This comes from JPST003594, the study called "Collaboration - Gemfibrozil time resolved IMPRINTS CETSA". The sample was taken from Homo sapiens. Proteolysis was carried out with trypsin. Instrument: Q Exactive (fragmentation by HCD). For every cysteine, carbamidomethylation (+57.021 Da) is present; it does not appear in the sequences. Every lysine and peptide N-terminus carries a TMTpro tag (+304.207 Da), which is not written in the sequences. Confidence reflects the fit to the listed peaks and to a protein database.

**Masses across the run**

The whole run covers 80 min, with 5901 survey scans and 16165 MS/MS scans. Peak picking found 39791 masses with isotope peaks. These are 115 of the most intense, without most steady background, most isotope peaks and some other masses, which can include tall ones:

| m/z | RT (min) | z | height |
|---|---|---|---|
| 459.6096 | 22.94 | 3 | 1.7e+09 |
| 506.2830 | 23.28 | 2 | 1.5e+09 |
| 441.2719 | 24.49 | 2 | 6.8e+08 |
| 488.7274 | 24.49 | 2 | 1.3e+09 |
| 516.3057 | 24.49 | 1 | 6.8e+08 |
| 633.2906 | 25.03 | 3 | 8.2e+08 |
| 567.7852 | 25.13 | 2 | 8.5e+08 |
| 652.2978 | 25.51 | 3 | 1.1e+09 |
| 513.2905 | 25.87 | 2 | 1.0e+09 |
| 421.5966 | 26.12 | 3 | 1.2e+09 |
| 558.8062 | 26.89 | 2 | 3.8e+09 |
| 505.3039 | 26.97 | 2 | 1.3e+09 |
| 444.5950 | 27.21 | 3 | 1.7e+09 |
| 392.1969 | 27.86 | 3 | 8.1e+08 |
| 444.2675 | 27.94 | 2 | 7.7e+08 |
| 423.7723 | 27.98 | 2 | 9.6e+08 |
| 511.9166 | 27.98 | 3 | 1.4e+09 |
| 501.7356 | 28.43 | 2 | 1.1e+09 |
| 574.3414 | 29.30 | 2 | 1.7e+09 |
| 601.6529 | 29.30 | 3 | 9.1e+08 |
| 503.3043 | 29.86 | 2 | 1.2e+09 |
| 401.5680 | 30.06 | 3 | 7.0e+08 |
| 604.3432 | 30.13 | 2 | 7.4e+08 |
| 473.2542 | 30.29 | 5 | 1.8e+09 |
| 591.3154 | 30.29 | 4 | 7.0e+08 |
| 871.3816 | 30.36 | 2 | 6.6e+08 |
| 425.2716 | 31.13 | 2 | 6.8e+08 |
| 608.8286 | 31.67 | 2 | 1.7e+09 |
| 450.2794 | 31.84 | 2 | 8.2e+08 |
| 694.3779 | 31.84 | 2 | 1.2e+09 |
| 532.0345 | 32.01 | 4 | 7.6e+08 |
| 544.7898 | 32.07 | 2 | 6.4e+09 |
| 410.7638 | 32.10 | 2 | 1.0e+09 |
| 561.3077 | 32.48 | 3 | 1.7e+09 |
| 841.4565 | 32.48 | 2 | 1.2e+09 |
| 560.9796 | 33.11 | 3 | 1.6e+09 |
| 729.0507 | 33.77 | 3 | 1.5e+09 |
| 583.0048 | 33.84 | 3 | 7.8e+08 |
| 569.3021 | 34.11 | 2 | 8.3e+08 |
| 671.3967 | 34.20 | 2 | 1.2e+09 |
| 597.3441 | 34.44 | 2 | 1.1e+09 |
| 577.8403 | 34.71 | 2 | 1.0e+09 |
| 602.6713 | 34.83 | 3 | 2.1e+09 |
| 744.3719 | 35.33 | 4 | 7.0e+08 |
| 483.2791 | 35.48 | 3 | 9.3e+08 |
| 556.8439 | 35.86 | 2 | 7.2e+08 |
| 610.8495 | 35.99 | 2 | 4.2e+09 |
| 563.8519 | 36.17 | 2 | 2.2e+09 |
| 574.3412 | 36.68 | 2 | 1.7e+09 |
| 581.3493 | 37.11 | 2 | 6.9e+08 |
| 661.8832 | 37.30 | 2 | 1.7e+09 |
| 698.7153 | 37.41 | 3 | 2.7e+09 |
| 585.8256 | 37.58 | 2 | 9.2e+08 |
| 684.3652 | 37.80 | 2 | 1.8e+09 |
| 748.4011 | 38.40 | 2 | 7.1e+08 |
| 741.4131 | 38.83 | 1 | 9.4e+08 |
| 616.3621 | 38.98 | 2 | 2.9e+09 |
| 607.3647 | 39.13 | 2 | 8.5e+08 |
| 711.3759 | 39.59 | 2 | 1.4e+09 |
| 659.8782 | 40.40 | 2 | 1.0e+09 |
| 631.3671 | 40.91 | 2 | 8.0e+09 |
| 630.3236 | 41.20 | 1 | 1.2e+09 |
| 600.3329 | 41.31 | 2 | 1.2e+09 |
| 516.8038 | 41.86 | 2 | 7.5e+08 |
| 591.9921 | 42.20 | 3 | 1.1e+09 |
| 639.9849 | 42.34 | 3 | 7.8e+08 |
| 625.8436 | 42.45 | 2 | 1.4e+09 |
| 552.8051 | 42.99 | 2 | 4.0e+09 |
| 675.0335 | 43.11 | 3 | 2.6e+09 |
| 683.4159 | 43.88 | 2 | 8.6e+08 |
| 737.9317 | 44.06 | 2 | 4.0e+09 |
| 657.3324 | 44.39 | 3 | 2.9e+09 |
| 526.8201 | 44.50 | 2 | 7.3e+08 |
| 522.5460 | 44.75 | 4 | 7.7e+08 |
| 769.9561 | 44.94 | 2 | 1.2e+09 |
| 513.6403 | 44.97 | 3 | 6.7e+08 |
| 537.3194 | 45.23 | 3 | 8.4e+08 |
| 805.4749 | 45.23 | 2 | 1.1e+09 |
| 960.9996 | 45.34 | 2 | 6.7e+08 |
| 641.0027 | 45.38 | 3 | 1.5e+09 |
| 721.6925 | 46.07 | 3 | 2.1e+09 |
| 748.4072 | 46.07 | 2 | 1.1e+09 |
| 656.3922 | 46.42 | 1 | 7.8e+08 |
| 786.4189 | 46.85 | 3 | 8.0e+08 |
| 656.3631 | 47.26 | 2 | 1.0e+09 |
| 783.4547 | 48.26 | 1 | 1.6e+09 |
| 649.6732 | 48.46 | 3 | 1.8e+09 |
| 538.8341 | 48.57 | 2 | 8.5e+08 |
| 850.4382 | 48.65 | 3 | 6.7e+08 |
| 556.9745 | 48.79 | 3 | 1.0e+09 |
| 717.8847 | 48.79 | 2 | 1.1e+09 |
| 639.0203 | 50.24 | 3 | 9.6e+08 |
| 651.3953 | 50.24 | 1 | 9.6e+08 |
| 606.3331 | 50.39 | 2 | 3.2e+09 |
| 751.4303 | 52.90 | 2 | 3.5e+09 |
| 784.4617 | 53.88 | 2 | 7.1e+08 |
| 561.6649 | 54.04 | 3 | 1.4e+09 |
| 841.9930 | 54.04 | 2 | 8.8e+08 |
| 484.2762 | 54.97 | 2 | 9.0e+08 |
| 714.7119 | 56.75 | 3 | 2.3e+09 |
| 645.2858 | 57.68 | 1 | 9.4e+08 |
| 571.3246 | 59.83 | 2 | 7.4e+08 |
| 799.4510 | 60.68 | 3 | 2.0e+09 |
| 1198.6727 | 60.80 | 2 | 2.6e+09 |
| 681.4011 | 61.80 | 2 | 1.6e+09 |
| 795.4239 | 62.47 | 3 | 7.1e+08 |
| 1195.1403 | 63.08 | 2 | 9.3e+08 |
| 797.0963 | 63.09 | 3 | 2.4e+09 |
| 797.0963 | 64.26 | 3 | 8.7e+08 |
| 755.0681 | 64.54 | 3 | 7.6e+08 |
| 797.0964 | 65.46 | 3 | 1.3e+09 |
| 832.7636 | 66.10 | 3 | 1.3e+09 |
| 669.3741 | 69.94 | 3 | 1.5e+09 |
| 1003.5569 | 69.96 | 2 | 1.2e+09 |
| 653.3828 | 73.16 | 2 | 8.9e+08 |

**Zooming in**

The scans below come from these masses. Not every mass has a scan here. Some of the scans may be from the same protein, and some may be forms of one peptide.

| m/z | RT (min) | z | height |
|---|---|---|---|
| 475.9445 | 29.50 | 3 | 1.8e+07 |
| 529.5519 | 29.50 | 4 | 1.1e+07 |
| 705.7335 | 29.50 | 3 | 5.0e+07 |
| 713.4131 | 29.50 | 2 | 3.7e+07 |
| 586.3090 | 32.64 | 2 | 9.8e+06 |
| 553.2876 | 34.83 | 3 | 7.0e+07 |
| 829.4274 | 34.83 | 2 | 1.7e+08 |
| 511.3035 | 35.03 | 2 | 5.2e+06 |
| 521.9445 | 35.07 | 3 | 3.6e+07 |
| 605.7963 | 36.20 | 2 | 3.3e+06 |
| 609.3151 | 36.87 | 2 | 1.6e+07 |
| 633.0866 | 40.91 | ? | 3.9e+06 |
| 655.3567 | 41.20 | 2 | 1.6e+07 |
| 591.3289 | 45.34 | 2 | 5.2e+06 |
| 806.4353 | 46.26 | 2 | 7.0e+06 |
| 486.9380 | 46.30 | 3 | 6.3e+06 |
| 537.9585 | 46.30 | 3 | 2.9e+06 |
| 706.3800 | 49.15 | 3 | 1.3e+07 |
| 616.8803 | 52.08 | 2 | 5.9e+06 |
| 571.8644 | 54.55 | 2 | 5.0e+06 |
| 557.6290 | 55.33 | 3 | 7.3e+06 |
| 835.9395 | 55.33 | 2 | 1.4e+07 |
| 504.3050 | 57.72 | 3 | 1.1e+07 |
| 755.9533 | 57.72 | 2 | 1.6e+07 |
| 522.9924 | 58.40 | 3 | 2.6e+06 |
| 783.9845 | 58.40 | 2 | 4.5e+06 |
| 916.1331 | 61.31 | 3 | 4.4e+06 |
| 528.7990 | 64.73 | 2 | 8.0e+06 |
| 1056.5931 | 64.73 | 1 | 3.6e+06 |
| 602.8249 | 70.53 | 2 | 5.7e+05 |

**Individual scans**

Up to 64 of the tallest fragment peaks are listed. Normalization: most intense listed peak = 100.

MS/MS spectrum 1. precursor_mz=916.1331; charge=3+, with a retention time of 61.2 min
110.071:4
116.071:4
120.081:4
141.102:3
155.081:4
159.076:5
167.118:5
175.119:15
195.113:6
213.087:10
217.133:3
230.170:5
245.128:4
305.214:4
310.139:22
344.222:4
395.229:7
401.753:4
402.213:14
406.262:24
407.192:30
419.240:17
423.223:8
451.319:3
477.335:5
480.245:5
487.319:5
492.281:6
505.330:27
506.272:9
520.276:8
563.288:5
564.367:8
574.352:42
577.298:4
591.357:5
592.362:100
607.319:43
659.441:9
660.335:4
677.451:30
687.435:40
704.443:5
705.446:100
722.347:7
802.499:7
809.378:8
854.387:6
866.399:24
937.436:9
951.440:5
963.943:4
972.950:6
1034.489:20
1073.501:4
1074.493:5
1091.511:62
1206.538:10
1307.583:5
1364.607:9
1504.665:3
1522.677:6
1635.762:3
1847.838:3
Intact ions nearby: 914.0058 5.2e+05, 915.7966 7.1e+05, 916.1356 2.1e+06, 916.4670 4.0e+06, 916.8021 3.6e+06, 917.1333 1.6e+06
Explained peaks: 175.119 is y1+ +R, 419.240 is y3+ +PF, 506.272 is y4+ +S, 607.319 is y5+ +T, 722.347 is y6+ +D, 809.378 is y7+ +S, 866.399 is y8+ +G, 937.436 is y9+ +A, 1034.489 is y10+ +P, 1091.511 is y11+ +G, 1206.538 is y12+ +D, 1307.583 is y13+ +T, 1364.607 is y14+ +G, 1522.677 is y16+ +GT, 1635.762 is y17+ +L, 1847.838 is y19+ +PD, 972.950 is y20++ +P, 406.262 is b1+ +T, 505.330 is b2+ +V, 592.362 is b3+ +S, 705.446 is b4+ +L, 802.499 is b5+ +P, 402.213 is y3-NH3+, 245.128 is y4-NH3++, 1073.501 is y11-H2O+, 1074.493 is y11-NH3+, 1504.665 is y16-H2O+, 963.943 is y20-H2O++, 487.319 is b2-H2O+, 574.352 is b3-H2O+, 687.435 is b4-H2O+, 477.335 is a2+, 564.367 is a3+, 677.451 is a4+, 155.081 is internal-GP, 159.076 is internal-GT, 167.118 is internal-PP-CO, 195.113 is internal-PP, 213.087 is internal-PD, 310.139 is internal-PPD, 395.229 is internal-SLPP, 407.192 is internal-PPPD, 423.223 is internal-PPDL, 480.245 is internal-PPDLG, 520.276 is internal-PPPDL, 577.298 is internal-PPPDLG, 120.081 is immonium F, 305.214 is whole tag
Peptide candidates:
  TVSLPPPDLGTGTDGPAGSDTSPFR 99%

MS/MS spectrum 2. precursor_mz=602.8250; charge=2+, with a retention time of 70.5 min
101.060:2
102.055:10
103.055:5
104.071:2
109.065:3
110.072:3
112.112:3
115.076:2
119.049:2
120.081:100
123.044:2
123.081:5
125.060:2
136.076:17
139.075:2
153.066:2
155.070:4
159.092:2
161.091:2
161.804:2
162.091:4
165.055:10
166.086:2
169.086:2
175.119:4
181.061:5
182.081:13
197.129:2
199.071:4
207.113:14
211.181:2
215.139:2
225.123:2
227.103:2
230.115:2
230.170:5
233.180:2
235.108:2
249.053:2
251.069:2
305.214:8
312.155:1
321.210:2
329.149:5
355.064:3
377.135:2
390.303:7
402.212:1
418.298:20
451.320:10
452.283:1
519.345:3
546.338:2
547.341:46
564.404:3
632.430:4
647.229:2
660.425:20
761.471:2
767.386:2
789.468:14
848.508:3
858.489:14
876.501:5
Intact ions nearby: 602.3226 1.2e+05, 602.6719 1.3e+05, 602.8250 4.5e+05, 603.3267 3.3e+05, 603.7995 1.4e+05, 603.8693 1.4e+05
Explained peaks: 182.081 is y1+ +Y, 329.149 is y2+ +F, 418.298 is b1+ +I, 547.341 is b2+ +E, 660.425 is b3+ +I, 789.468 is b4+ +E, 876.501 is b5+ +S, 858.489 is b5-H2O+, 390.303 is a1+, 519.345 is a2+, 632.430 is a3+, 761.471 is a4+, 848.508 is a5+, 207.113 is internal-SF-CO, 235.108 is internal-SF, 102.055 is immonium E, 120.081 is immonium F, 136.076 is immonium Y, 305.214 is whole tag
Peptide candidates:
  IEIESFY 98%

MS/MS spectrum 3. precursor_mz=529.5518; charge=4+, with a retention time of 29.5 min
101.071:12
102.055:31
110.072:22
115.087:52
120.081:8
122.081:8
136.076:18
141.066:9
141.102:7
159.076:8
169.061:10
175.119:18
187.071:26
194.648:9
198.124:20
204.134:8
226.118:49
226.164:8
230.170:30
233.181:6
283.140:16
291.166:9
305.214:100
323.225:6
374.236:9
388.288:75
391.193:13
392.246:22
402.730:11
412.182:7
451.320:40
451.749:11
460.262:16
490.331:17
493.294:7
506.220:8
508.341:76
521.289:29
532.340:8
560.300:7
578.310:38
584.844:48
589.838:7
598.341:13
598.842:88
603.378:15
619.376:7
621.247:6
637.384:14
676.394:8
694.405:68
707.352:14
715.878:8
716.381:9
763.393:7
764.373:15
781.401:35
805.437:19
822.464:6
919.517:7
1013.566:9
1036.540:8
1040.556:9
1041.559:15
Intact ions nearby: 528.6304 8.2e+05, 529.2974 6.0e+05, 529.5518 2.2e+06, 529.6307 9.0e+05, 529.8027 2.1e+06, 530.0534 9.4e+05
Explained peaks: 451.320 is y1+ +K, 226.164 is y1++, 508.341 is y2+ +G, 637.384 is y3+ +E, 694.405 is y4+ +G, 822.464 is y5+ +Q, 919.517 is y6+ +P, 460.262 is y6++, 392.246 is b1+ +S, 521.289 is b2+ +E, 578.310 is b3+ +G, 707.352 is b4+ +E, 764.373 is b5+ +G, 598.842 is b6++ +K, 490.331 is y2-H2O+, 619.376 is y3-H2O+, 676.394 is y4-H2O+, 805.437 is y5-NH3+, 402.730 is y5-H2O++, 451.749 is y6-NH3++, 560.300 is b3-H2O+, 589.838 is b6-H2O++, 493.294 is a2+, 283.140 is internal-PQG, 412.182 is internal-PQGE, 101.071 is immonium Q, 102.055 is immonium E, 305.214 is whole tag
Peptide candidates:
  SEGEGKPQGEGK 99%

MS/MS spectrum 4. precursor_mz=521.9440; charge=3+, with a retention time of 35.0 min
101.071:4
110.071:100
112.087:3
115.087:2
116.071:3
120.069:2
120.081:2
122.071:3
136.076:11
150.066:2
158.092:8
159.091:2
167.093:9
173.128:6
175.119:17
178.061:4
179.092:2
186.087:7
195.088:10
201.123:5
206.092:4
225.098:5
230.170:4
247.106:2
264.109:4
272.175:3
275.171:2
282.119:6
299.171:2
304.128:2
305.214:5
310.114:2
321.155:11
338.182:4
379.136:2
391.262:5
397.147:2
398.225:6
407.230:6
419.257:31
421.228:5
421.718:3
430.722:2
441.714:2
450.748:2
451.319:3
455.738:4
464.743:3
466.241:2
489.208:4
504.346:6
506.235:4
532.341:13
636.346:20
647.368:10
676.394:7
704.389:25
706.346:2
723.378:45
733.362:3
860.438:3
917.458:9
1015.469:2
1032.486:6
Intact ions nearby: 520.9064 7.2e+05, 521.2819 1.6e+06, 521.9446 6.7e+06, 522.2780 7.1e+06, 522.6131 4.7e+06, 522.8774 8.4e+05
Explained peaks: 175.119 is y1+ +R, 338.182 is y2+ +Y, 466.241 is y3+ +Q, 636.346 is y5+ +IG, 723.378 is y6+ +S, 860.438 is y7+ +H, 430.722 is y7++, 917.458 is y8+ +G, 1032.486 is y9+ +N[+0.9840], 419.257 is b1+ +N, 532.341 is b2+ +L, 647.368 is b3+ +N[+0.9840], 704.389 is b4+ +G, 421.228 is b5++ +H, 464.743 is b6++ +S, 158.092 is y1-NH3+, 321.155 is y2-NH3+, 506.235 is y4-NH3+, 706.346 is y6-NH3+, 421.718 is y7-H2O++, 455.738 is b6-H2O++, 391.262 is a1+, 504.346 is a2+, 676.394 is a4+, 167.093 is internal-GH-CO, 173.128 is internal-SI-CO, 186.087 is internal-GQ, 195.088 is internal-GH, 201.123 is internal-SI, 225.098 is internal-HS, 264.109 is internal-GHS-H2O, 282.119 is internal-GHS, 299.171 is internal-IGQ, 310.114 is internal-N[+0.9840]GH, 397.147 is internal-N[+0.9840]GHS, 101.071 is immonium Q, 110.071 is immonium H, 112.087 is immonium R-NH3, 136.076 is immonium Y, 305.214 is whole tag
Peptide candidates:
  NLN[+0.9840]GHSIGQYR 99%

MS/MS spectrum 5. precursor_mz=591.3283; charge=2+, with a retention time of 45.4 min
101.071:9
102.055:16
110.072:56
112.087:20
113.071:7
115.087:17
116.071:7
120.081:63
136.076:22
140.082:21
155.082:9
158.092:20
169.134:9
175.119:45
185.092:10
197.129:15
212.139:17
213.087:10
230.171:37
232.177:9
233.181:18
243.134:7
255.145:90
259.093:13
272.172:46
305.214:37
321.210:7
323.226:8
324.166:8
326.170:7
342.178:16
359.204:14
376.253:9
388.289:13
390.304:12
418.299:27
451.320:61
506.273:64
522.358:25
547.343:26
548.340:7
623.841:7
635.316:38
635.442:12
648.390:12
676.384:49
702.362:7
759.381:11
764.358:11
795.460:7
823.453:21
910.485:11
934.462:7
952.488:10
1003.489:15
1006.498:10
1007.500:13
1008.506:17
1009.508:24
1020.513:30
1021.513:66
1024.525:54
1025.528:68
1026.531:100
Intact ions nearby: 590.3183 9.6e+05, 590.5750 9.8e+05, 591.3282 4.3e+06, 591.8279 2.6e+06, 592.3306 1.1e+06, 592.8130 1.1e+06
Explained peaks: 175.119 is y1+ +R, 272.172 is y2+ +P, 359.204 is y3+ +S, 506.273 is y4+ +F, 635.316 is y5+ +E, 764.358 is y6+ +E, 418.299 is b1+ +L, 547.343 is b2+ +E, 676.384 is b3+ +E, 823.453 is b4+ +F, 910.485 is b5+ +S, 158.092 is y1-NH3+, 255.145 is y2-NH3+, 342.178 is y3-NH3+, 390.304 is a1+, 648.390 is a3+, 795.460 is a4+, 102.055 is immonium E, 112.087 is immonium R-NH3, 120.081 is immonium F, 305.214 is whole tag
Peptide candidates:
  LEEFSPR 99%

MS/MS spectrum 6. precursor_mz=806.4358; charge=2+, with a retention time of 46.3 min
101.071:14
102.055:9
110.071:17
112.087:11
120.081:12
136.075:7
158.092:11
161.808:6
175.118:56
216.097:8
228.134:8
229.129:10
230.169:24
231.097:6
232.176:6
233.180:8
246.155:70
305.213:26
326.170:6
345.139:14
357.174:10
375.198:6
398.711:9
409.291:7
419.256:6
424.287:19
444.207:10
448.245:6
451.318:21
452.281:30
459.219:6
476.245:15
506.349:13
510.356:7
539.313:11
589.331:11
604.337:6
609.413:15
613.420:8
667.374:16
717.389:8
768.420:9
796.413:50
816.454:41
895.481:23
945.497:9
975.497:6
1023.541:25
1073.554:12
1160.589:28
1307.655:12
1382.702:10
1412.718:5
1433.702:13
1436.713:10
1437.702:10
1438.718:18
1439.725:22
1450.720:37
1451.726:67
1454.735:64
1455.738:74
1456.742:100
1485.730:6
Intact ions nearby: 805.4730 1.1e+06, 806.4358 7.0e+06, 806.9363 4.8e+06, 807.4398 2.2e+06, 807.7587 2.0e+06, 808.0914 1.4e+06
Explained peaks: 175.118 is y1+ +R, 246.155 is y2+ +A, 375.198 is y3+ +E, 476.245 is y4+ +T, 589.331 is y5+ +I, 717.389 is y6+ +Q, 816.454 is y7+ +V, 945.497 is y8+ +E, 1073.554 is y9+ +Q, 1160.589 is y10+ +S, 452.281 is b1+ +F, 539.313 is b2+ +S, 667.374 is b3+ +Q, 796.413 is b4+ +E, 895.481 is b5+ +V, 1023.541 is b6+ +Q, 158.092 is y1-NH3+, 229.129 is y2-NH3+, 459.219 is y4-NH3+, 424.287 is a1+, 768.420 is a4+, 345.139 is internal-SQE, 357.174 is internal-QEV, 444.207 is internal-SQEV, 101.071 is immonium Q, 102.055 is immonium E, 112.087 is immonium R-NH3, 120.081 is immonium F, 305.213 is whole tag
Peptide candidates:
  FSQEVQITEAR 99%

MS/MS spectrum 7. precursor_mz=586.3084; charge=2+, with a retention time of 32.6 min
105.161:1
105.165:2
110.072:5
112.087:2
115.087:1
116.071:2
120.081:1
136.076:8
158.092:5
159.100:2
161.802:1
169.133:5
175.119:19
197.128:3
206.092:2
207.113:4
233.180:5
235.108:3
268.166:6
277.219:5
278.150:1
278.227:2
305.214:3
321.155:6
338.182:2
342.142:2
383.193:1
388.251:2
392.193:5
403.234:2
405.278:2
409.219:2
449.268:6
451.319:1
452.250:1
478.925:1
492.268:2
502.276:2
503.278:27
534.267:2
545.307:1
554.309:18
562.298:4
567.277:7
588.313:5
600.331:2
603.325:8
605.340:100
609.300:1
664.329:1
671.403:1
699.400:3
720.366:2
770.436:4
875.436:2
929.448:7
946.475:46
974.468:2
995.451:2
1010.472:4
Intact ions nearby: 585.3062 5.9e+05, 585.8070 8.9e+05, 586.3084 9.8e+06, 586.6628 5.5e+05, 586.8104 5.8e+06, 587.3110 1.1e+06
Explained peaks: 175.119 is y1+ +R, 338.182 is y2+ +Y, 409.219 is y3+ +A, 605.340 is y5+ +PV, 720.366 is y6+ +D, 452.250 is b1+ +M[+15.9949], 567.277 is b2+ +D, 664.329 is b3+ +P, 158.092 is y1-NH3+, 321.155 is y2-NH3+, 392.193 is y3-NH3+, 588.313 is y5-NH3+, 503.278 is b2-CH4SO+, 600.331 is b3-CH4SO+, 699.400 is b4-CH4SO+, 770.436 is b5-CH4SO+, 554.309 is parent-CH4SO++, 169.133 is internal-PV-CO, 197.128 is internal-PV, 207.113 is internal-AY-CO, 235.108 is internal-AY, 268.166 is internal-PVA, 383.193 is internal-DPVA, 112.087 is immonium R-NH3, 136.076 is immonium Y, 305.214 is whole tag
Peptide candidates:
  M[+15.9949]DPVAYR 99%

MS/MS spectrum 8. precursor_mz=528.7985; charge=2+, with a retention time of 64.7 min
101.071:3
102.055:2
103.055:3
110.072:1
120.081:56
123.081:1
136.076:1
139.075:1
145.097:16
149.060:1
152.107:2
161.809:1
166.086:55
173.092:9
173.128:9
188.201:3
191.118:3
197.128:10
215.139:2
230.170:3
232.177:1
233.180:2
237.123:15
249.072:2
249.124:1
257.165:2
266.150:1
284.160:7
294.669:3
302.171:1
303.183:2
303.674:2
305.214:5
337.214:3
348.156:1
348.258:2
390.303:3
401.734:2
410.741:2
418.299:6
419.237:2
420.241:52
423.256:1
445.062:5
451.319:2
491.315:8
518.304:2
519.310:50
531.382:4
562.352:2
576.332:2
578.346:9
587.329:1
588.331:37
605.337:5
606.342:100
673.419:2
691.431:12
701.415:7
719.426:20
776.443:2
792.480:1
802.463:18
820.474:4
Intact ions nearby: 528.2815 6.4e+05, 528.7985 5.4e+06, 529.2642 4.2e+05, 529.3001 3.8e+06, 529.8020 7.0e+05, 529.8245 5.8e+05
Explained peaks: 166.086 is y1+ +F, 237.123 is y2+ +A, 420.241 is b1+ +D, 519.310 is b2+ +V, 606.342 is b3+ +S, 719.426 is b4+ +L, 820.474 is b5+ +T, 588.331 is b3-H2O+, 701.415 is b4-H2O+, 802.463 is b5-H2O+, 491.315 is a2+, 578.346 is a3+, 691.431 is a4+, 792.480 is a5+, 145.097 is internal-TA-CO, 173.092 is internal-TA, 197.128 is internal-LT-H2O, 215.139 is internal-LT, 284.160 is internal-SLT-H2O, 302.171 is internal-SLT, 120.081 is immonium F, 305.214 is whole tag
Peptide candidates:
  DVSLTAF 99%

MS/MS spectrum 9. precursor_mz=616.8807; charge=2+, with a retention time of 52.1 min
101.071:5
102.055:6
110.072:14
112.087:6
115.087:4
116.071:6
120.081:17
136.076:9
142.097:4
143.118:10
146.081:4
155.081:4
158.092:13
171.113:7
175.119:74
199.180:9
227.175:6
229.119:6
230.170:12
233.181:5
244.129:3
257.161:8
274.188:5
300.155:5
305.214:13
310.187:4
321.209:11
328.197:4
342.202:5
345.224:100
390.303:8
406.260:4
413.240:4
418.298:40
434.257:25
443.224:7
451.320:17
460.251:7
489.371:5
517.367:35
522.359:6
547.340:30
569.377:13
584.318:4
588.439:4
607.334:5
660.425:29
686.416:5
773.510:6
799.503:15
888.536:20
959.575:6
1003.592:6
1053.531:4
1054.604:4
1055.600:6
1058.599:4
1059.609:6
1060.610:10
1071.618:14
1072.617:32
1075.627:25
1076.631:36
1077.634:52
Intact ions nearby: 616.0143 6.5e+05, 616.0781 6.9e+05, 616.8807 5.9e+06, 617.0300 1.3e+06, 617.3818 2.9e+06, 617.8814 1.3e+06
Explained peaks: 175.119 is y1+ +R, 274.188 is y2+ +V, 345.224 is y3+ +A, 460.251 is y4+ +N[+0.9840], 686.416 is y6+ +II, 799.503 is y7+ +I, 434.257 is b1+ +E, 547.340 is b2+ +I, 660.425 is b3+ +I, 773.510 is b4+ +I, 888.536 is b5+ +N[+0.9840], 959.575 is b6+ +A, 158.092 is y1-NH3+, 257.161 is y2-NH3+, 328.197 is y3-NH3+, 443.224 is y4-NH3+, 406.260 is a1+, 143.118 is internal-AV-CO, 171.113 is internal-AV, 199.180 is internal-II-CO, 227.175 is internal-II, 229.119 is internal-IN[+0.9840], 300.155 is internal-IN[+0.9840]A, 342.202 is internal-IIN[+0.9840], 413.240 is internal-IIN[+0.9840]A, 102.055 is immonium E, 112.087 is immonium R-NH3, 305.214 is whole tag
Peptide candidates:
  EIIIN[+0.9840]AVR 99%

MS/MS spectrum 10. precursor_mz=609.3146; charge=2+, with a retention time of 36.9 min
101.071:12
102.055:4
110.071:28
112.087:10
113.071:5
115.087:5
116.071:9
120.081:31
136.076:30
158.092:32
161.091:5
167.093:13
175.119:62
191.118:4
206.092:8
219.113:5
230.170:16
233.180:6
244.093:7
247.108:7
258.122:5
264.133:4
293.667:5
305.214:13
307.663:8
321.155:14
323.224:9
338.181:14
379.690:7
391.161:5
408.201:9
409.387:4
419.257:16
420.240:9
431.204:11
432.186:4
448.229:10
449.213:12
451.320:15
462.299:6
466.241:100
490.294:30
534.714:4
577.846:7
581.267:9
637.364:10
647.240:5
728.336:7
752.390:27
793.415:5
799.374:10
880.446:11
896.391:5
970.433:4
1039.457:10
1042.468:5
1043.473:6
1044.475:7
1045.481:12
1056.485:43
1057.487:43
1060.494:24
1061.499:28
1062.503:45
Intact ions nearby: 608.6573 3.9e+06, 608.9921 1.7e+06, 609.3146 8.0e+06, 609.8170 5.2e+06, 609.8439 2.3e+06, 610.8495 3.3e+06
Explained peaks: 175.119 is y1+ +R, 338.181 is y2+ +Y, 466.241 is y3+ +Q, 581.267 is y4+ +D, 728.336 is y5+ +F, 799.374 is y6+ +A, 419.257 is b1+ +N, 490.294 is b2+ +A, 637.364 is b3+ +F, 752.390 is b4+ +D, 880.446 is b5+ +Q, 158.092 is y1-NH3+, 321.155 is y2-NH3+, 448.229 is y3-H2O+, 449.213 is y3-NH3+, 462.299 is a2+, 191.118 is internal-AF-CO, 219.113 is internal-AF, 244.093 is internal-DQ, 391.161 is internal-FDQ, 101.071 is immonium Q, 112.087 is immonium R-NH3, 120.081 is immonium F, 136.076 is immonium Y, 305.214 is whole tag
Peptide candidates:
  NAFDQYR 99%

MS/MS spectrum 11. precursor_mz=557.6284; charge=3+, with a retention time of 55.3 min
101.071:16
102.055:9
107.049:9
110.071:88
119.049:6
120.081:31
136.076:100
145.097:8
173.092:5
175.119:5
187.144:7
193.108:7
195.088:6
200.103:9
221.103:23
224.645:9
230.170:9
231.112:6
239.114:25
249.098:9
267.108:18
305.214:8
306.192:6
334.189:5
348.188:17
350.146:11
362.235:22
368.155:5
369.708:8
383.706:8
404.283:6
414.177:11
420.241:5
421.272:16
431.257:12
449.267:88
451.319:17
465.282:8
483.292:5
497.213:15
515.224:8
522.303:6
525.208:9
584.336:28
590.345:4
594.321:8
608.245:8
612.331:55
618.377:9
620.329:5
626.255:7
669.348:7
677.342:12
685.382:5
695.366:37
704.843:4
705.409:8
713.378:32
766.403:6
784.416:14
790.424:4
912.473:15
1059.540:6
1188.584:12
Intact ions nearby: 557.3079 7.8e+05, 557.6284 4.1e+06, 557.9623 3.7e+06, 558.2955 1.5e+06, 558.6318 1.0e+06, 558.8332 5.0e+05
Explained peaks: 483.292 is y4+, 362.235 is b1+ +G, 449.267 is b2+ +S, 612.331 is b3+ +Y, 713.378 is b4+ +T, 784.416 is b5+ +A, 912.473 is b6+ +Q, 1059.540 is b7+ +F, 1188.584 is b8+ +E, 465.282 is y4-H2O+, 431.257 is b2-H2O+, 594.321 is b3-H2O+, 695.366 is b4-H2O+, 766.403 is b5-H2O+, 704.843 is b10-H2O++, 421.272 is a2+, 584.336 is a3+, 685.382 is a4+, 145.097 is internal-TA-CO, 173.092 is internal-TA, 200.103 is internal-AQ, 221.103 is internal-HT-H2O, 239.114 is internal-HT, 249.098 is internal-EH-H2O, 267.108 is internal-EH, 350.146 is internal-EHT-H2O, 368.155 is internal-EHT, 414.177 is internal-FEH, 515.224 is internal-FEHT, 101.071 is immonium Q, 102.055 is immonium E, 110.071 is immonium H, 120.081 is immonium F, 136.076 is immonium Y, 305.214 is whole tag
Peptide candidates:
  GSYTAQFEHTIL 99%

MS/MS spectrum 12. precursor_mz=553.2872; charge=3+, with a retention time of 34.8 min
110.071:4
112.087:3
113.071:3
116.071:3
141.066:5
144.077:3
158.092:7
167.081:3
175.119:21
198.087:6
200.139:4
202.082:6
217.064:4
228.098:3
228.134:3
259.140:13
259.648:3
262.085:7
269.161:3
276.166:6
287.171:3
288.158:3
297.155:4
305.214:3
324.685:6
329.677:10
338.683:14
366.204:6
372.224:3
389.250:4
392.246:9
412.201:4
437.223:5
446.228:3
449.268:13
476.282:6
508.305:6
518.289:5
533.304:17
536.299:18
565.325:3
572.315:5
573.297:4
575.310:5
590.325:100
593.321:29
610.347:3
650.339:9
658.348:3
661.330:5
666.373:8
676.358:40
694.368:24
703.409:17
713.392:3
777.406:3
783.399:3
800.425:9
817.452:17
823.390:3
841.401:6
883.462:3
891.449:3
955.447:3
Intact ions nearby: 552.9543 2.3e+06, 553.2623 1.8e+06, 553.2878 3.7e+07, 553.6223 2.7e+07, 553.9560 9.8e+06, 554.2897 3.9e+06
Explained peaks: 175.119 is y1+ +R, 276.166 is y2+ +T, 389.250 is y3+ +L, 476.282 is y4+ +S, 533.304 is y5+ +G, 590.325 is y6+ +G, 703.409 is y7+ +L, 817.452 is y8+ +N, 392.246 is b1+ +S, 449.268 is b2+ +G, 536.299 is b3+ +S, 593.321 is b4+ +G, 694.368 is b5+ +T, 841.401 is b6+ +M[+15.9949], 955.447 is b7+ +N, 158.092 is y1-NH3+, 259.140 is y2-NH3+, 372.224 is y3-NH3+, 572.315 is y6-H2O+, 573.297 is y6-NH3+, 800.425 is y8-NH3+, 518.289 is b3-H2O+, 575.310 is b4-H2O+, 676.358 is b5-H2O+, 777.406 is b6-CH4SO+, 823.390 is b6-H2O+, 891.449 is b7-CH4SO+, 508.305 is a3+, 565.325 is a4+, 666.373 is a5+, 200.139 is internal-NL-CO, 202.082 is internal-GSG, 228.134 is internal-NL, 262.085 is internal-M[+15.9949]N, 112.087 is immonium R-NH3, 305.214 is whole tag
Peptide candidates:
  SGSGTM[+15.9949]NLGGSLTR 99%

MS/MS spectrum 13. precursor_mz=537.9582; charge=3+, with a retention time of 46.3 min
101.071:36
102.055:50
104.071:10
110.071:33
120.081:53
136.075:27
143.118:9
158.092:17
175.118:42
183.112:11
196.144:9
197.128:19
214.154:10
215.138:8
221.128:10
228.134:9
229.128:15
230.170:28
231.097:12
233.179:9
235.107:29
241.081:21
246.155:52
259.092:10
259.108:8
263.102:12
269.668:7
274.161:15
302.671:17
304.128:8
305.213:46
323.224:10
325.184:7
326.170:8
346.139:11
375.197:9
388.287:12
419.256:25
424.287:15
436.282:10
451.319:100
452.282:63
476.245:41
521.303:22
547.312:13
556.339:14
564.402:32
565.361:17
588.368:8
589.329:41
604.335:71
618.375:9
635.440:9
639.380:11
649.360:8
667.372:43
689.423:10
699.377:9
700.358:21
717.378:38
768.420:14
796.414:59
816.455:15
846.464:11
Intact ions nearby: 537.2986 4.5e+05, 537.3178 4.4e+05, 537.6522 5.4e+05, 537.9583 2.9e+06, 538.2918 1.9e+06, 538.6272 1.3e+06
The same neutral mass as scan 6, in a different charge state and at about the same time. Shared peaks include scan 6's b3+, b4+, y1+, y2+, y3+, y4+, y5+ and y7+.
Explained peaks: 175.118 is y1+ +R, 246.155 is y2+ +A, 375.197 is y3+ +E, 476.245 is y4+ +T, 589.329 is y5+ +I, 816.455 is y7+ +VQ, 452.282 is b1+ +F, 667.372 is b3+ +SQ, 796.414 is b4+ +E, 158.092 is y1-NH3+, 229.128 is y2-NH3+, 699.377 is y6-H2O+, 700.358 is y6-NH3+, 521.303 is b2-H2O+, 649.360 is b3-H2O+, 424.287 is a1+, 639.380 is a3+, 768.420 is a4+, 197.128 is internal-IT-H2O, 215.138 is internal-IT, 228.134 is internal-VQ, 231.097 is internal-TE, 101.071 is immonium Q, 102.055 is immonium E, 120.081 is immonium F, 305.213 is whole tag
Peptide candidates:
  FSQEVQITEAR 99%

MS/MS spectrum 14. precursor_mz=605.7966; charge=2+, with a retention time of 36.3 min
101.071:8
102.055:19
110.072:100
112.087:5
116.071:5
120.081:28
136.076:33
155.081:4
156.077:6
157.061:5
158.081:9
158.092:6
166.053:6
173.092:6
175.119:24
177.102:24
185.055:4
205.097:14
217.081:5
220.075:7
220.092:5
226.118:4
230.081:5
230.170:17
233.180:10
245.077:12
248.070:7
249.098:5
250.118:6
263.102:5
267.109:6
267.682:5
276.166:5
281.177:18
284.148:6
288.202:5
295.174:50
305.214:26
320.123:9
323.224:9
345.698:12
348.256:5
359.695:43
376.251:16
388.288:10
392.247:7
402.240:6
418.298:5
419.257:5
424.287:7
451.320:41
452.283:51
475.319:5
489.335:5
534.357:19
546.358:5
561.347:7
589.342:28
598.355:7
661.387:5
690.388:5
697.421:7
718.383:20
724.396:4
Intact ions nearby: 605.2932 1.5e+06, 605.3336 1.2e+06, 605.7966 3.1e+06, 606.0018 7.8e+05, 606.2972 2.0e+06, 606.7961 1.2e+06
Explained peaks: no ion series assigned
Peptide candidates: no reliable match

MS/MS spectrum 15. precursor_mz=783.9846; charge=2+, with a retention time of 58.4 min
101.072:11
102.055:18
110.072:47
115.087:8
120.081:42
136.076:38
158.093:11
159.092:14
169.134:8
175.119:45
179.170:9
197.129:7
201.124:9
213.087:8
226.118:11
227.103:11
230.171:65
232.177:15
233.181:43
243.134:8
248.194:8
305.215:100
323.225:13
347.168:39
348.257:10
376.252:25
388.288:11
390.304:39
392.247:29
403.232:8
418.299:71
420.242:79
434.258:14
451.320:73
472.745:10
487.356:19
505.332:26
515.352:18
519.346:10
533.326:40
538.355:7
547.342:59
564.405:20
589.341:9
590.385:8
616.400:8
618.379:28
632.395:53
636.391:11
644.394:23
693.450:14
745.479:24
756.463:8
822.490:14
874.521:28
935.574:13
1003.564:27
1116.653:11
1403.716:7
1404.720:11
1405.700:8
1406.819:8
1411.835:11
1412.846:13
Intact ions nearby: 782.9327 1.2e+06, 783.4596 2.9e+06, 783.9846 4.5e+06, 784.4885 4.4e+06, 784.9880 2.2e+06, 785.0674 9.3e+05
Explained peaks: 451.320 is y1+ +K, 564.405 is y2+ +I, 693.450 is y3+ +E, 822.490 is y4+ +E, 935.574 is y5+ +L, 420.242 is b1+ +D, 533.326 is b2+ +I, 632.395 is b3+ +V, 745.479 is b4+ +L, 874.521 is b5+ +E, 1003.564 is b6+ +E, 1116.653 is b7+ +I, 403.232 is y4-NH3++, 392.247 is a1+, 505.332 is a2+, 102.055 is immonium E, 305.215 is whole tag
Peptide candidates:
  DIVLEEIK 99%

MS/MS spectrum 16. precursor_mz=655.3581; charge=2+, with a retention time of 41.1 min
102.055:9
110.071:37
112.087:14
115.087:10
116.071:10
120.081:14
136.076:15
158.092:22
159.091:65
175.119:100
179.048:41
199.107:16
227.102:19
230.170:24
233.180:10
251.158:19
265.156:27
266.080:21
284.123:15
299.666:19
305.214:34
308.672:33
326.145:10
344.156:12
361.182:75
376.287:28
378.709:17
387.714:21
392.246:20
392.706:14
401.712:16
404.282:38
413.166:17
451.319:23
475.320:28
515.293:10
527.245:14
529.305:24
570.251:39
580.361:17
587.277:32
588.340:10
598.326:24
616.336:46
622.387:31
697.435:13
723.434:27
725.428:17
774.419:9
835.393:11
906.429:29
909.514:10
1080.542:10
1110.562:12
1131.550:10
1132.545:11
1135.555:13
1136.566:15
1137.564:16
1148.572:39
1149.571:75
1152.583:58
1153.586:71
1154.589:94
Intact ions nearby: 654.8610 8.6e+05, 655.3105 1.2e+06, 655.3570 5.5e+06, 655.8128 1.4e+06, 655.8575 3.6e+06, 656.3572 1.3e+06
Explained peaks: 175.119 is y1+ +R, 361.182 is y3+ +GE, 587.277 is y5+ +PE, 835.393 is y7+ +FT, 906.429 is y8+ +A, 404.282 is b1+ +V, 475.320 is b2+ +A, 622.387 is b3+ +F, 723.434 is b4+ +T, 158.092 is y1-NH3+, 344.156 is y3-NH3+, 570.251 is y5-NH3+, 376.287 is a1+, 284.123 is internal-PEG, 413.166 is internal-PEGE, 102.055 is immonium E, 112.087 is immonium R-NH3, 120.081 is immonium F, 305.214 is whole tag
Peptide candidates:
  VAFTPEGER 99%

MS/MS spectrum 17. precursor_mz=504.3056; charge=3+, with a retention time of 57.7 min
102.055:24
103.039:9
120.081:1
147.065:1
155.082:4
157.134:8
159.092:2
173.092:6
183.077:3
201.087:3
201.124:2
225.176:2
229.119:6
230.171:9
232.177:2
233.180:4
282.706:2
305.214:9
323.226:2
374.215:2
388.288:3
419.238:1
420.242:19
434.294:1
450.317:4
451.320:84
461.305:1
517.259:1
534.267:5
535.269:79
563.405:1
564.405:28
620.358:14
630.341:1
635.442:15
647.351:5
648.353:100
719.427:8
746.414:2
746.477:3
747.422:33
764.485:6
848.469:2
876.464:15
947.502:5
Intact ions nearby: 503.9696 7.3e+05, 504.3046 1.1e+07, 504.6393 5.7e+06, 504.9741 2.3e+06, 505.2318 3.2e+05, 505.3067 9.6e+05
Explained peaks: 451.320 is y1+ +K, 564.405 is y2+ +L, 282.706 is y2++, 635.442 is y3+ +A, 764.485 is y4+ +E, 420.242 is b1+ +N[+0.9840], 535.269 is b2+ +D, 648.353 is b3+ +L, 747.422 is b4+ +V, 876.464 is b5+ +E, 947.502 is b6+ +A, 434.294 is y1-NH3+, 746.477 is y4-H2O+, 517.259 is b2-H2O+, 630.341 is b3-H2O+, 620.358 is a3+, 719.427 is a4+, 848.469 is a5+, 173.092 is internal-EA-CO, 183.077 is internal-EA-H2O, 201.087 is internal-EA, 201.124 is internal-DL-CO, 229.119 is internal-DL, 102.055 is immonium E, 305.214 is whole tag
Peptide candidates:
  N[+0.9840]DLVEALK 99%

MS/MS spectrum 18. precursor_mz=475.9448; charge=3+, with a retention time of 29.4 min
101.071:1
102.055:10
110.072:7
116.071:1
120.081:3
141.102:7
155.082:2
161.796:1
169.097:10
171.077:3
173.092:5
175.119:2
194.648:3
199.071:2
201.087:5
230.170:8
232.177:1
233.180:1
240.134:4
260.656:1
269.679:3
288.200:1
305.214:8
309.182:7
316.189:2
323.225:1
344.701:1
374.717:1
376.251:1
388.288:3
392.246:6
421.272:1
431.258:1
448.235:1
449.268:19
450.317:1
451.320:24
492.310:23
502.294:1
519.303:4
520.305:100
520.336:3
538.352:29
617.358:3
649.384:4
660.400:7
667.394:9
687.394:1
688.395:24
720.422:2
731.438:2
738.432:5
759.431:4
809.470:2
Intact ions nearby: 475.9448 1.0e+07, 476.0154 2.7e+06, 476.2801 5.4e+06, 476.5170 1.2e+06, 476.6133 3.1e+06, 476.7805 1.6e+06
Explained peaks: 451.320 is y1+ +K, 538.352 is y2+ +S, 269.679 is y2++, 667.394 is y3+ +E, 738.432 is y4+ +A, 809.470 is y5+ +A, 392.246 is b1+ +S, 449.268 is b2+ +G, 520.305 is b3+ +A, 617.358 is b4+ +P, 688.395 is b5+ +A, 759.431 is b6+ +A, 649.384 is y3-H2O+, 720.422 is y4-H2O+, 431.258 is b2-H2O+, 502.294 is b3-H2O+, 421.272 is a2+, 492.310 is a3+, 660.400 is a5+, 731.438 is a6+, 141.102 is internal-AP-CO, 169.097 is internal-AP, 173.092 is internal-AE-CO, 201.087 is internal-AE, 240.134 is internal-APA, 102.055 is immonium E, 305.214 is whole tag
Peptide candidates:
  SGAPAAESK 99%

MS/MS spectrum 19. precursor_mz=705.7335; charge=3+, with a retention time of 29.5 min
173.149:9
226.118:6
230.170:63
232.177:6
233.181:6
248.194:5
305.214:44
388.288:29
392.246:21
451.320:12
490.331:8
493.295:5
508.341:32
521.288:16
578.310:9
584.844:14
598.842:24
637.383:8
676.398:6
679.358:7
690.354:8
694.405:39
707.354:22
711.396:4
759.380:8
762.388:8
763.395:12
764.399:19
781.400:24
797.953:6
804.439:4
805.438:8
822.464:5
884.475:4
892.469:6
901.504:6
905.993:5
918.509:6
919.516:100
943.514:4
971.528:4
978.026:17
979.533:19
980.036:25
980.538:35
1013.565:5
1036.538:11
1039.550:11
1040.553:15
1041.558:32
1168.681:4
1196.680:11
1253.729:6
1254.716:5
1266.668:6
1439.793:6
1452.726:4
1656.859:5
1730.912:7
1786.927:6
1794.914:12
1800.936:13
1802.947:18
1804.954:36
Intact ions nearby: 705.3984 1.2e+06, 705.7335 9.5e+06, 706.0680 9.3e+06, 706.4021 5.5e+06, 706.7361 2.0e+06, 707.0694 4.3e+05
The same neutral mass as scan 3, in a different charge state and at about the same time. The peaks in common include that scan's b4+, b6++, y1+, y2+, y3+, y4+, y5+ and y6+.
Explained peaks: 451.320 is y1+ +K, 508.341 is y2+ +G, 637.383 is y3+ +E, 694.405 is y4+ +G, 822.464 is y5+ +Q, 919.516 is y6+ +P, 797.953 is y10++, 392.246 is b1+ +S, 521.288 is b2+ +E, 578.310 is b3+ +G, 707.354 is b4+ +E, 1196.680 is b6+ +GK, 598.842 is b6++, 711.396 is b8++ +PQ, 490.331 is y2-H2O+, 676.398 is y4-H2O+, 805.438 is y5-NH3+, 901.504 is y6-H2O+, 493.295 is a2+, 679.358 is a4+, 1168.681 is a6+, 305.214 is whole tag
Peptide candidates:
  SEGEGKPQGEGK 99%

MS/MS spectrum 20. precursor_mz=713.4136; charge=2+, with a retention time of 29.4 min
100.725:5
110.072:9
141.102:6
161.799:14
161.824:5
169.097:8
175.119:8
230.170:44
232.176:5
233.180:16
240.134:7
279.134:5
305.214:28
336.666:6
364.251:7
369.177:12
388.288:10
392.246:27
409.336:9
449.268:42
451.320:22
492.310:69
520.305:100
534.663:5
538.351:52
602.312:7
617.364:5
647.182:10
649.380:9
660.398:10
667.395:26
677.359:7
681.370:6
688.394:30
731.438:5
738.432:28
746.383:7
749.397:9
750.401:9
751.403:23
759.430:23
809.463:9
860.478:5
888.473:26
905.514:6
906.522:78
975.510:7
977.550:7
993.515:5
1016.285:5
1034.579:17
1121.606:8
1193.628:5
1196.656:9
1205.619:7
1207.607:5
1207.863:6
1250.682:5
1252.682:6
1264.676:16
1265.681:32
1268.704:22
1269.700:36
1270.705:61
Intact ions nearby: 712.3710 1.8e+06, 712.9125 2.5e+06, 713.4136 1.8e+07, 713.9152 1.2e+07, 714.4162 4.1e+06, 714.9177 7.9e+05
Same neutral mass as scan 18, in a different charge state and at about the same time. Recurring here: scan 18's b4+, b5+, b6+, y1+, y2+, y3+, y4+ and y5+.
Explained peaks: 451.320 is y1+ +K, 538.351 is y2+ +S, 667.395 is y3+ +E, 738.432 is y4+ +A, 809.463 is y5+ +A, 906.522 is y6+ +P, 977.550 is y7+ +A, 1034.579 is y8+ +G, 392.246 is b1+ +S, 449.268 is b2+ +G, 520.305 is b3+ +A, 617.364 is b4+ +P, 688.394 is b5+ +A, 759.430 is b6+ +A, 888.473 is b7+ +E, 975.510 is b8+ +S, 649.380 is y3-H2O+, 364.251 is a1+, 492.310 is a3+, 660.398 is a5+, 731.438 is a6+, 860.478 is a7+, 141.102 is internal-AP-CO, 169.097 is internal-AP, 240.134 is internal-APA, 369.177 is internal-PAAE, 305.214 is whole tag
Peptide candidates:
  SGAPAAESK 99%

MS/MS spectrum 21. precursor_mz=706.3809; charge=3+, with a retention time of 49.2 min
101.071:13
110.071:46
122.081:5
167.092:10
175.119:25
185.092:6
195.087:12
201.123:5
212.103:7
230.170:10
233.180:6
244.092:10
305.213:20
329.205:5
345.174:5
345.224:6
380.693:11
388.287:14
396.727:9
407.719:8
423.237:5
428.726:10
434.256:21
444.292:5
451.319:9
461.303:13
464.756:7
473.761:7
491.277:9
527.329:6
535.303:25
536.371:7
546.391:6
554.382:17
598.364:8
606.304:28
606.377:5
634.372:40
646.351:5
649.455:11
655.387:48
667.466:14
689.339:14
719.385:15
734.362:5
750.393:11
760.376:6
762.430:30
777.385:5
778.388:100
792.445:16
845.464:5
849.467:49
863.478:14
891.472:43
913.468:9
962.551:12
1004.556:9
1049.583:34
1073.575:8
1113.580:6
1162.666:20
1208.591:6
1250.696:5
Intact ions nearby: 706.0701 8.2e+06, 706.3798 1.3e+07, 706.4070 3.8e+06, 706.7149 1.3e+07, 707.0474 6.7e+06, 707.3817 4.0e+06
Explained peaks: 175.119 is y1+ +R, 345.224 is y3+ +AV, 444.292 is y4+ +V, 719.385 is y7+ +GAM[+15.9949], 428.726 is y8++ +H, 913.468 is y9+ +G, 1113.580 is y11+ +SL, 434.256 is b1+ +E, 491.277 is b2+ +G, 606.304 is b3+ +D, 778.388 is b5+ +TA, 891.472 is b6+ +I, 1004.556 is b7+ +L, 527.329 is y5-CH4SO+, 598.364 is y6-CH4SO+, 655.387 is y7-CH4SO+, 792.445 is y8-CH4SO+, 396.727 is y8-CH4SO++, 849.467 is y9-CH4SO+, 962.551 is y10-CH4SO+, 1049.583 is y11-CH4SO+, 1162.666 is y12-CH4SO+, 689.339 is b4-H2O+, 760.376 is b5-H2O+, 1073.575 is b8-H2O+, 750.393 is a5+, 863.478 is a6+, 110.071 is immonium H, 305.213 is whole tag
Peptide candidates:
  EGDTAILSLGHGAM[+15.9949]VAVR 99%

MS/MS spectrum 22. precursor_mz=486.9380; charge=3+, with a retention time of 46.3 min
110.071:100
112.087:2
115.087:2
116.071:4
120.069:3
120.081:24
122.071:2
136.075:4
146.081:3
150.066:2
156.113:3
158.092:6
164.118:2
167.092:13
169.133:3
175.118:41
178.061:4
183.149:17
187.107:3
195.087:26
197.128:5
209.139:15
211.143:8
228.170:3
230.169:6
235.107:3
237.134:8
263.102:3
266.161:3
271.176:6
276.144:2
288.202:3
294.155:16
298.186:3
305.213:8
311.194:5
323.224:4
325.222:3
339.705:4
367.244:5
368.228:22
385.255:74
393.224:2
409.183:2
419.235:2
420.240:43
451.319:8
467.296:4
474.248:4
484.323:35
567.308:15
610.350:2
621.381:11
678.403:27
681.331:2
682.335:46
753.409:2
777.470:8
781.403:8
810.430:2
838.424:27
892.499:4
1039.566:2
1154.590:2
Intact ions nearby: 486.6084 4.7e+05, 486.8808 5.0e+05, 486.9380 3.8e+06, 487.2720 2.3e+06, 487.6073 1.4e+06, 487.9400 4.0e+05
Explained peaks: 175.118 is y1+ +R, 288.202 is y2+ +I, 385.255 is y3+ +P, 484.323 is y4+ +V, 621.381 is y5+ +H, 311.194 is y5++, 678.403 is y6+ +G, 339.705 is y6++, 777.470 is y7+ +V, 892.499 is y8+ +D, 1039.566 is y9+ +F, 420.240 is b1+ +N[+0.9840], 567.308 is b2+ +F, 682.335 is b3+ +D, 781.403 is b4+ +V, 838.424 is b5+ +G, 158.092 is y1-NH3+, 271.176 is y2-NH3+, 367.244 is y3-H2O+, 368.228 is y3-NH3+, 467.296 is y4-NH3+, 753.409 is a4+, 810.430 is a5+, 167.092 is internal-GH-CO, 169.133 is internal-VP-CO, 183.149 is internal-PI-CO, 195.087 is internal-GH, 197.128 is internal-VP, 209.139 is internal-HV-CO, 211.143 is internal-PI, 235.107 is internal-FD-CO, 237.134 is internal-HV, 263.102 is internal-FD, 294.155 is internal-VGH, 393.224 is internal-VGHV, 409.183 is internal-DVGH, 110.071 is immonium H, 112.087 is immonium R-NH3, 120.081 is immonium F, 305.213 is whole tag
Peptide candidates:
  N[+0.9840]FDVGHVPIR 99%

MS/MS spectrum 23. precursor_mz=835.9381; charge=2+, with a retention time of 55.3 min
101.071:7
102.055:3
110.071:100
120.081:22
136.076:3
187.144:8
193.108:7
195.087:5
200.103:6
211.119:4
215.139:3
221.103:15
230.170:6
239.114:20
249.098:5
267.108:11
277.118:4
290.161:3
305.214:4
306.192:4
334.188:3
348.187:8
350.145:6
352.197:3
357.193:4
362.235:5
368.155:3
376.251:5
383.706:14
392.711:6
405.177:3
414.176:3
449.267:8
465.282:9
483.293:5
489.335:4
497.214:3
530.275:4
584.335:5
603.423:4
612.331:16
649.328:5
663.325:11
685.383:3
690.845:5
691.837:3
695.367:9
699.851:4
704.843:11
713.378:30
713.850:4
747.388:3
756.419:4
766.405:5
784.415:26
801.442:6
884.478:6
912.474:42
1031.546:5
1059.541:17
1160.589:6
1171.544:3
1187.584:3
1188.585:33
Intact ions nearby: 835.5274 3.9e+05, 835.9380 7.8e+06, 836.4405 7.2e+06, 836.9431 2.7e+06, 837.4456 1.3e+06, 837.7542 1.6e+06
The same neutral mass as scan 11, in a different charge state and at about the same time. Shared peaks include scan 11's b2+, b3+, b4+, b5+, b6+, b7+, b8+ and y4+.
Explained peaks: 483.293 is y4+, 530.275 is y9++, 362.235 is b1+ +G, 449.267 is b2+ +S, 612.331 is b3+ +Y, 713.378 is b4+ +T, 784.415 is b5+ +A, 912.474 is b6+ +Q, 1059.541 is b7+ +F, 1188.585 is b8+ +E, 663.325 is b9++ +H, 713.850 is b10++ +T, 465.282 is y4-H2O+, 695.367 is b4-H2O+, 766.405 is b5-H2O+, 704.843 is b10-H2O++, 584.335 is a3+, 685.383 is a4+, 756.419 is a5+, 884.478 is a6+, 1031.546 is a7+, 1160.589 is a8+, 187.144 is internal-TI-CO, 200.103 is internal-AQ, 211.119 is internal-HT-CO, 215.139 is internal-TI, 221.103 is internal-HT-H2O, 239.114 is internal-HT, 249.098 is internal-EH-H2O, 267.108 is internal-EH, 277.118 is internal-FE, 334.188 is internal-HTI-H2O, 350.145 is internal-EHT-H2O, 352.197 is internal-HTI, 368.155 is internal-EHT, 405.177 is internal-QFE, 414.176 is internal-FEH, 101.071 is immonium Q, 102.055 is immonium E, 110.071 is immonium H, 120.081 is immonium F, 136.076 is immonium Y, 305.214 is whole tag
Peptide candidates:
  GSYTAQFEHTIL 99%

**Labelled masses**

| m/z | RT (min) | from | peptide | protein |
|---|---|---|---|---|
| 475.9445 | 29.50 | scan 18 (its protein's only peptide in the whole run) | SGAPAAESK | PHPT1 (rests on one peptide) |
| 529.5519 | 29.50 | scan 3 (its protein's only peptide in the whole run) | SEGEGKPQGEGK | TCEAL3 (or a close relative) (rests on one peptide) |
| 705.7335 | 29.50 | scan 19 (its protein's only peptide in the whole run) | SEGEGKPQGEGK | TCEAL3 (or a close relative) (rests on one peptide) |
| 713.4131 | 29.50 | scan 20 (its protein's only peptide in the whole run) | SGAPAAESK | PHPT1 (rests on one peptide) |
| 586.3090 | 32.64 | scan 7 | M[+15.9949]DPVAYR | QARS1 |
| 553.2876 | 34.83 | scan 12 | SGSGTM[+15.9949]NLGGSLTR | CAPZB |
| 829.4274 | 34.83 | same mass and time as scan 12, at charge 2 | SGSGTM[+15.9949]NLGGSLTR | CAPZB |
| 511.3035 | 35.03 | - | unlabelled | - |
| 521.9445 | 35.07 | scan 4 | NLN[+0.9840]GHSIGQYR | METAP2 |
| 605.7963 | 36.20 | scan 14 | unlabelled | - |
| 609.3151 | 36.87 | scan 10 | NAFDQYR | CAPZB |
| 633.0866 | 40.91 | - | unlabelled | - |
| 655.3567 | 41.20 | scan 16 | VAFTPEGER | HSPA5 |
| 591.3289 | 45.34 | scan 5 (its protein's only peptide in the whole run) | LEEFSPR | CADM4 (or a close relative) (rests on one peptide) |
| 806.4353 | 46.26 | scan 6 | FSQEVQITEAR | RRM2 |
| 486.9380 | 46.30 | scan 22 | N[+0.9840]FDVGHVPIR | METAP2 |
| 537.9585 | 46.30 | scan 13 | FSQEVQITEAR | RRM2 |
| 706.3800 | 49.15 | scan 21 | EGDTAILSLGHGAM[+15.9949]VAVR | TRMT61A |
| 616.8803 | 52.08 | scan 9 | EIIIN[+0.9840]AVR | RRM2 |
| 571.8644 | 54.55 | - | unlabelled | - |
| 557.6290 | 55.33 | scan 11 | GSYTAQFEHTIL | METAP2 |
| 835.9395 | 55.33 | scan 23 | GSYTAQFEHTIL | METAP2 |
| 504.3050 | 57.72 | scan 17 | N[+0.9840]DLVEALK | CAPZB |
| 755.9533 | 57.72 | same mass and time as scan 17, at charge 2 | N[+0.9840]DLVEALK | CAPZB |
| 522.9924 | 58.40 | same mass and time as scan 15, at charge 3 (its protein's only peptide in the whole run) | DIVLEEIK | MOCS1 (rests on one peptide) |
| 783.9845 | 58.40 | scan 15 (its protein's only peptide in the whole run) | DIVLEEIK | MOCS1 (rests on one peptide) |
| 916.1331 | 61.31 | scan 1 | TVSLPPPDLGTGTDGPAGSDTSPFR | TRMT61A |
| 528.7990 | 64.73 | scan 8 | DVSLTAF | C3 of Bos taurus, a contaminant |
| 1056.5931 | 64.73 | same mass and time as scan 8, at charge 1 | DVSLTAF | C3 of Bos taurus, a contaminant |
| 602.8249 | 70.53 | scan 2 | IEIESFY | HSPA5 |

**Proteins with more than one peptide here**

- Scans 1 and 21: 2 peptides of tRNA (adenine(58)-N(1))-methyltransferase catalytic subunit TRMT61A (TRMT61A, Q96FX7). These scans cover residues 12-29 and 242-266 of its 289 residues.
- Scans 2 and 16: 2 peptides of Endoplasmic reticulum chaperone BiP (HSPA5, P11021). These scans cover residues 66-74 and 307-313 of its 654 residues.
- Scans 4, 11, 22 and 23: 3 peptides of Methionine aminopeptidase 2 (METAP2, P50579). These scans cover residues 327-337, 386-395 and 452-463 of its 478 residues.
- Scans 6, 9 and 13: 2 peptides of Ribonucleoside-diphosphate reductase subunit M2 (RRM2, P31350). These scans cover residues 149-159 and 291-298 of its 389 residues.
- Scans 10, 12 and 17: 3 peptides of F-actin-capping protein subunit beta (CAPZB, P47756). These scans cover residues 102-108, 182-195 and 260-267 of its 272 residues.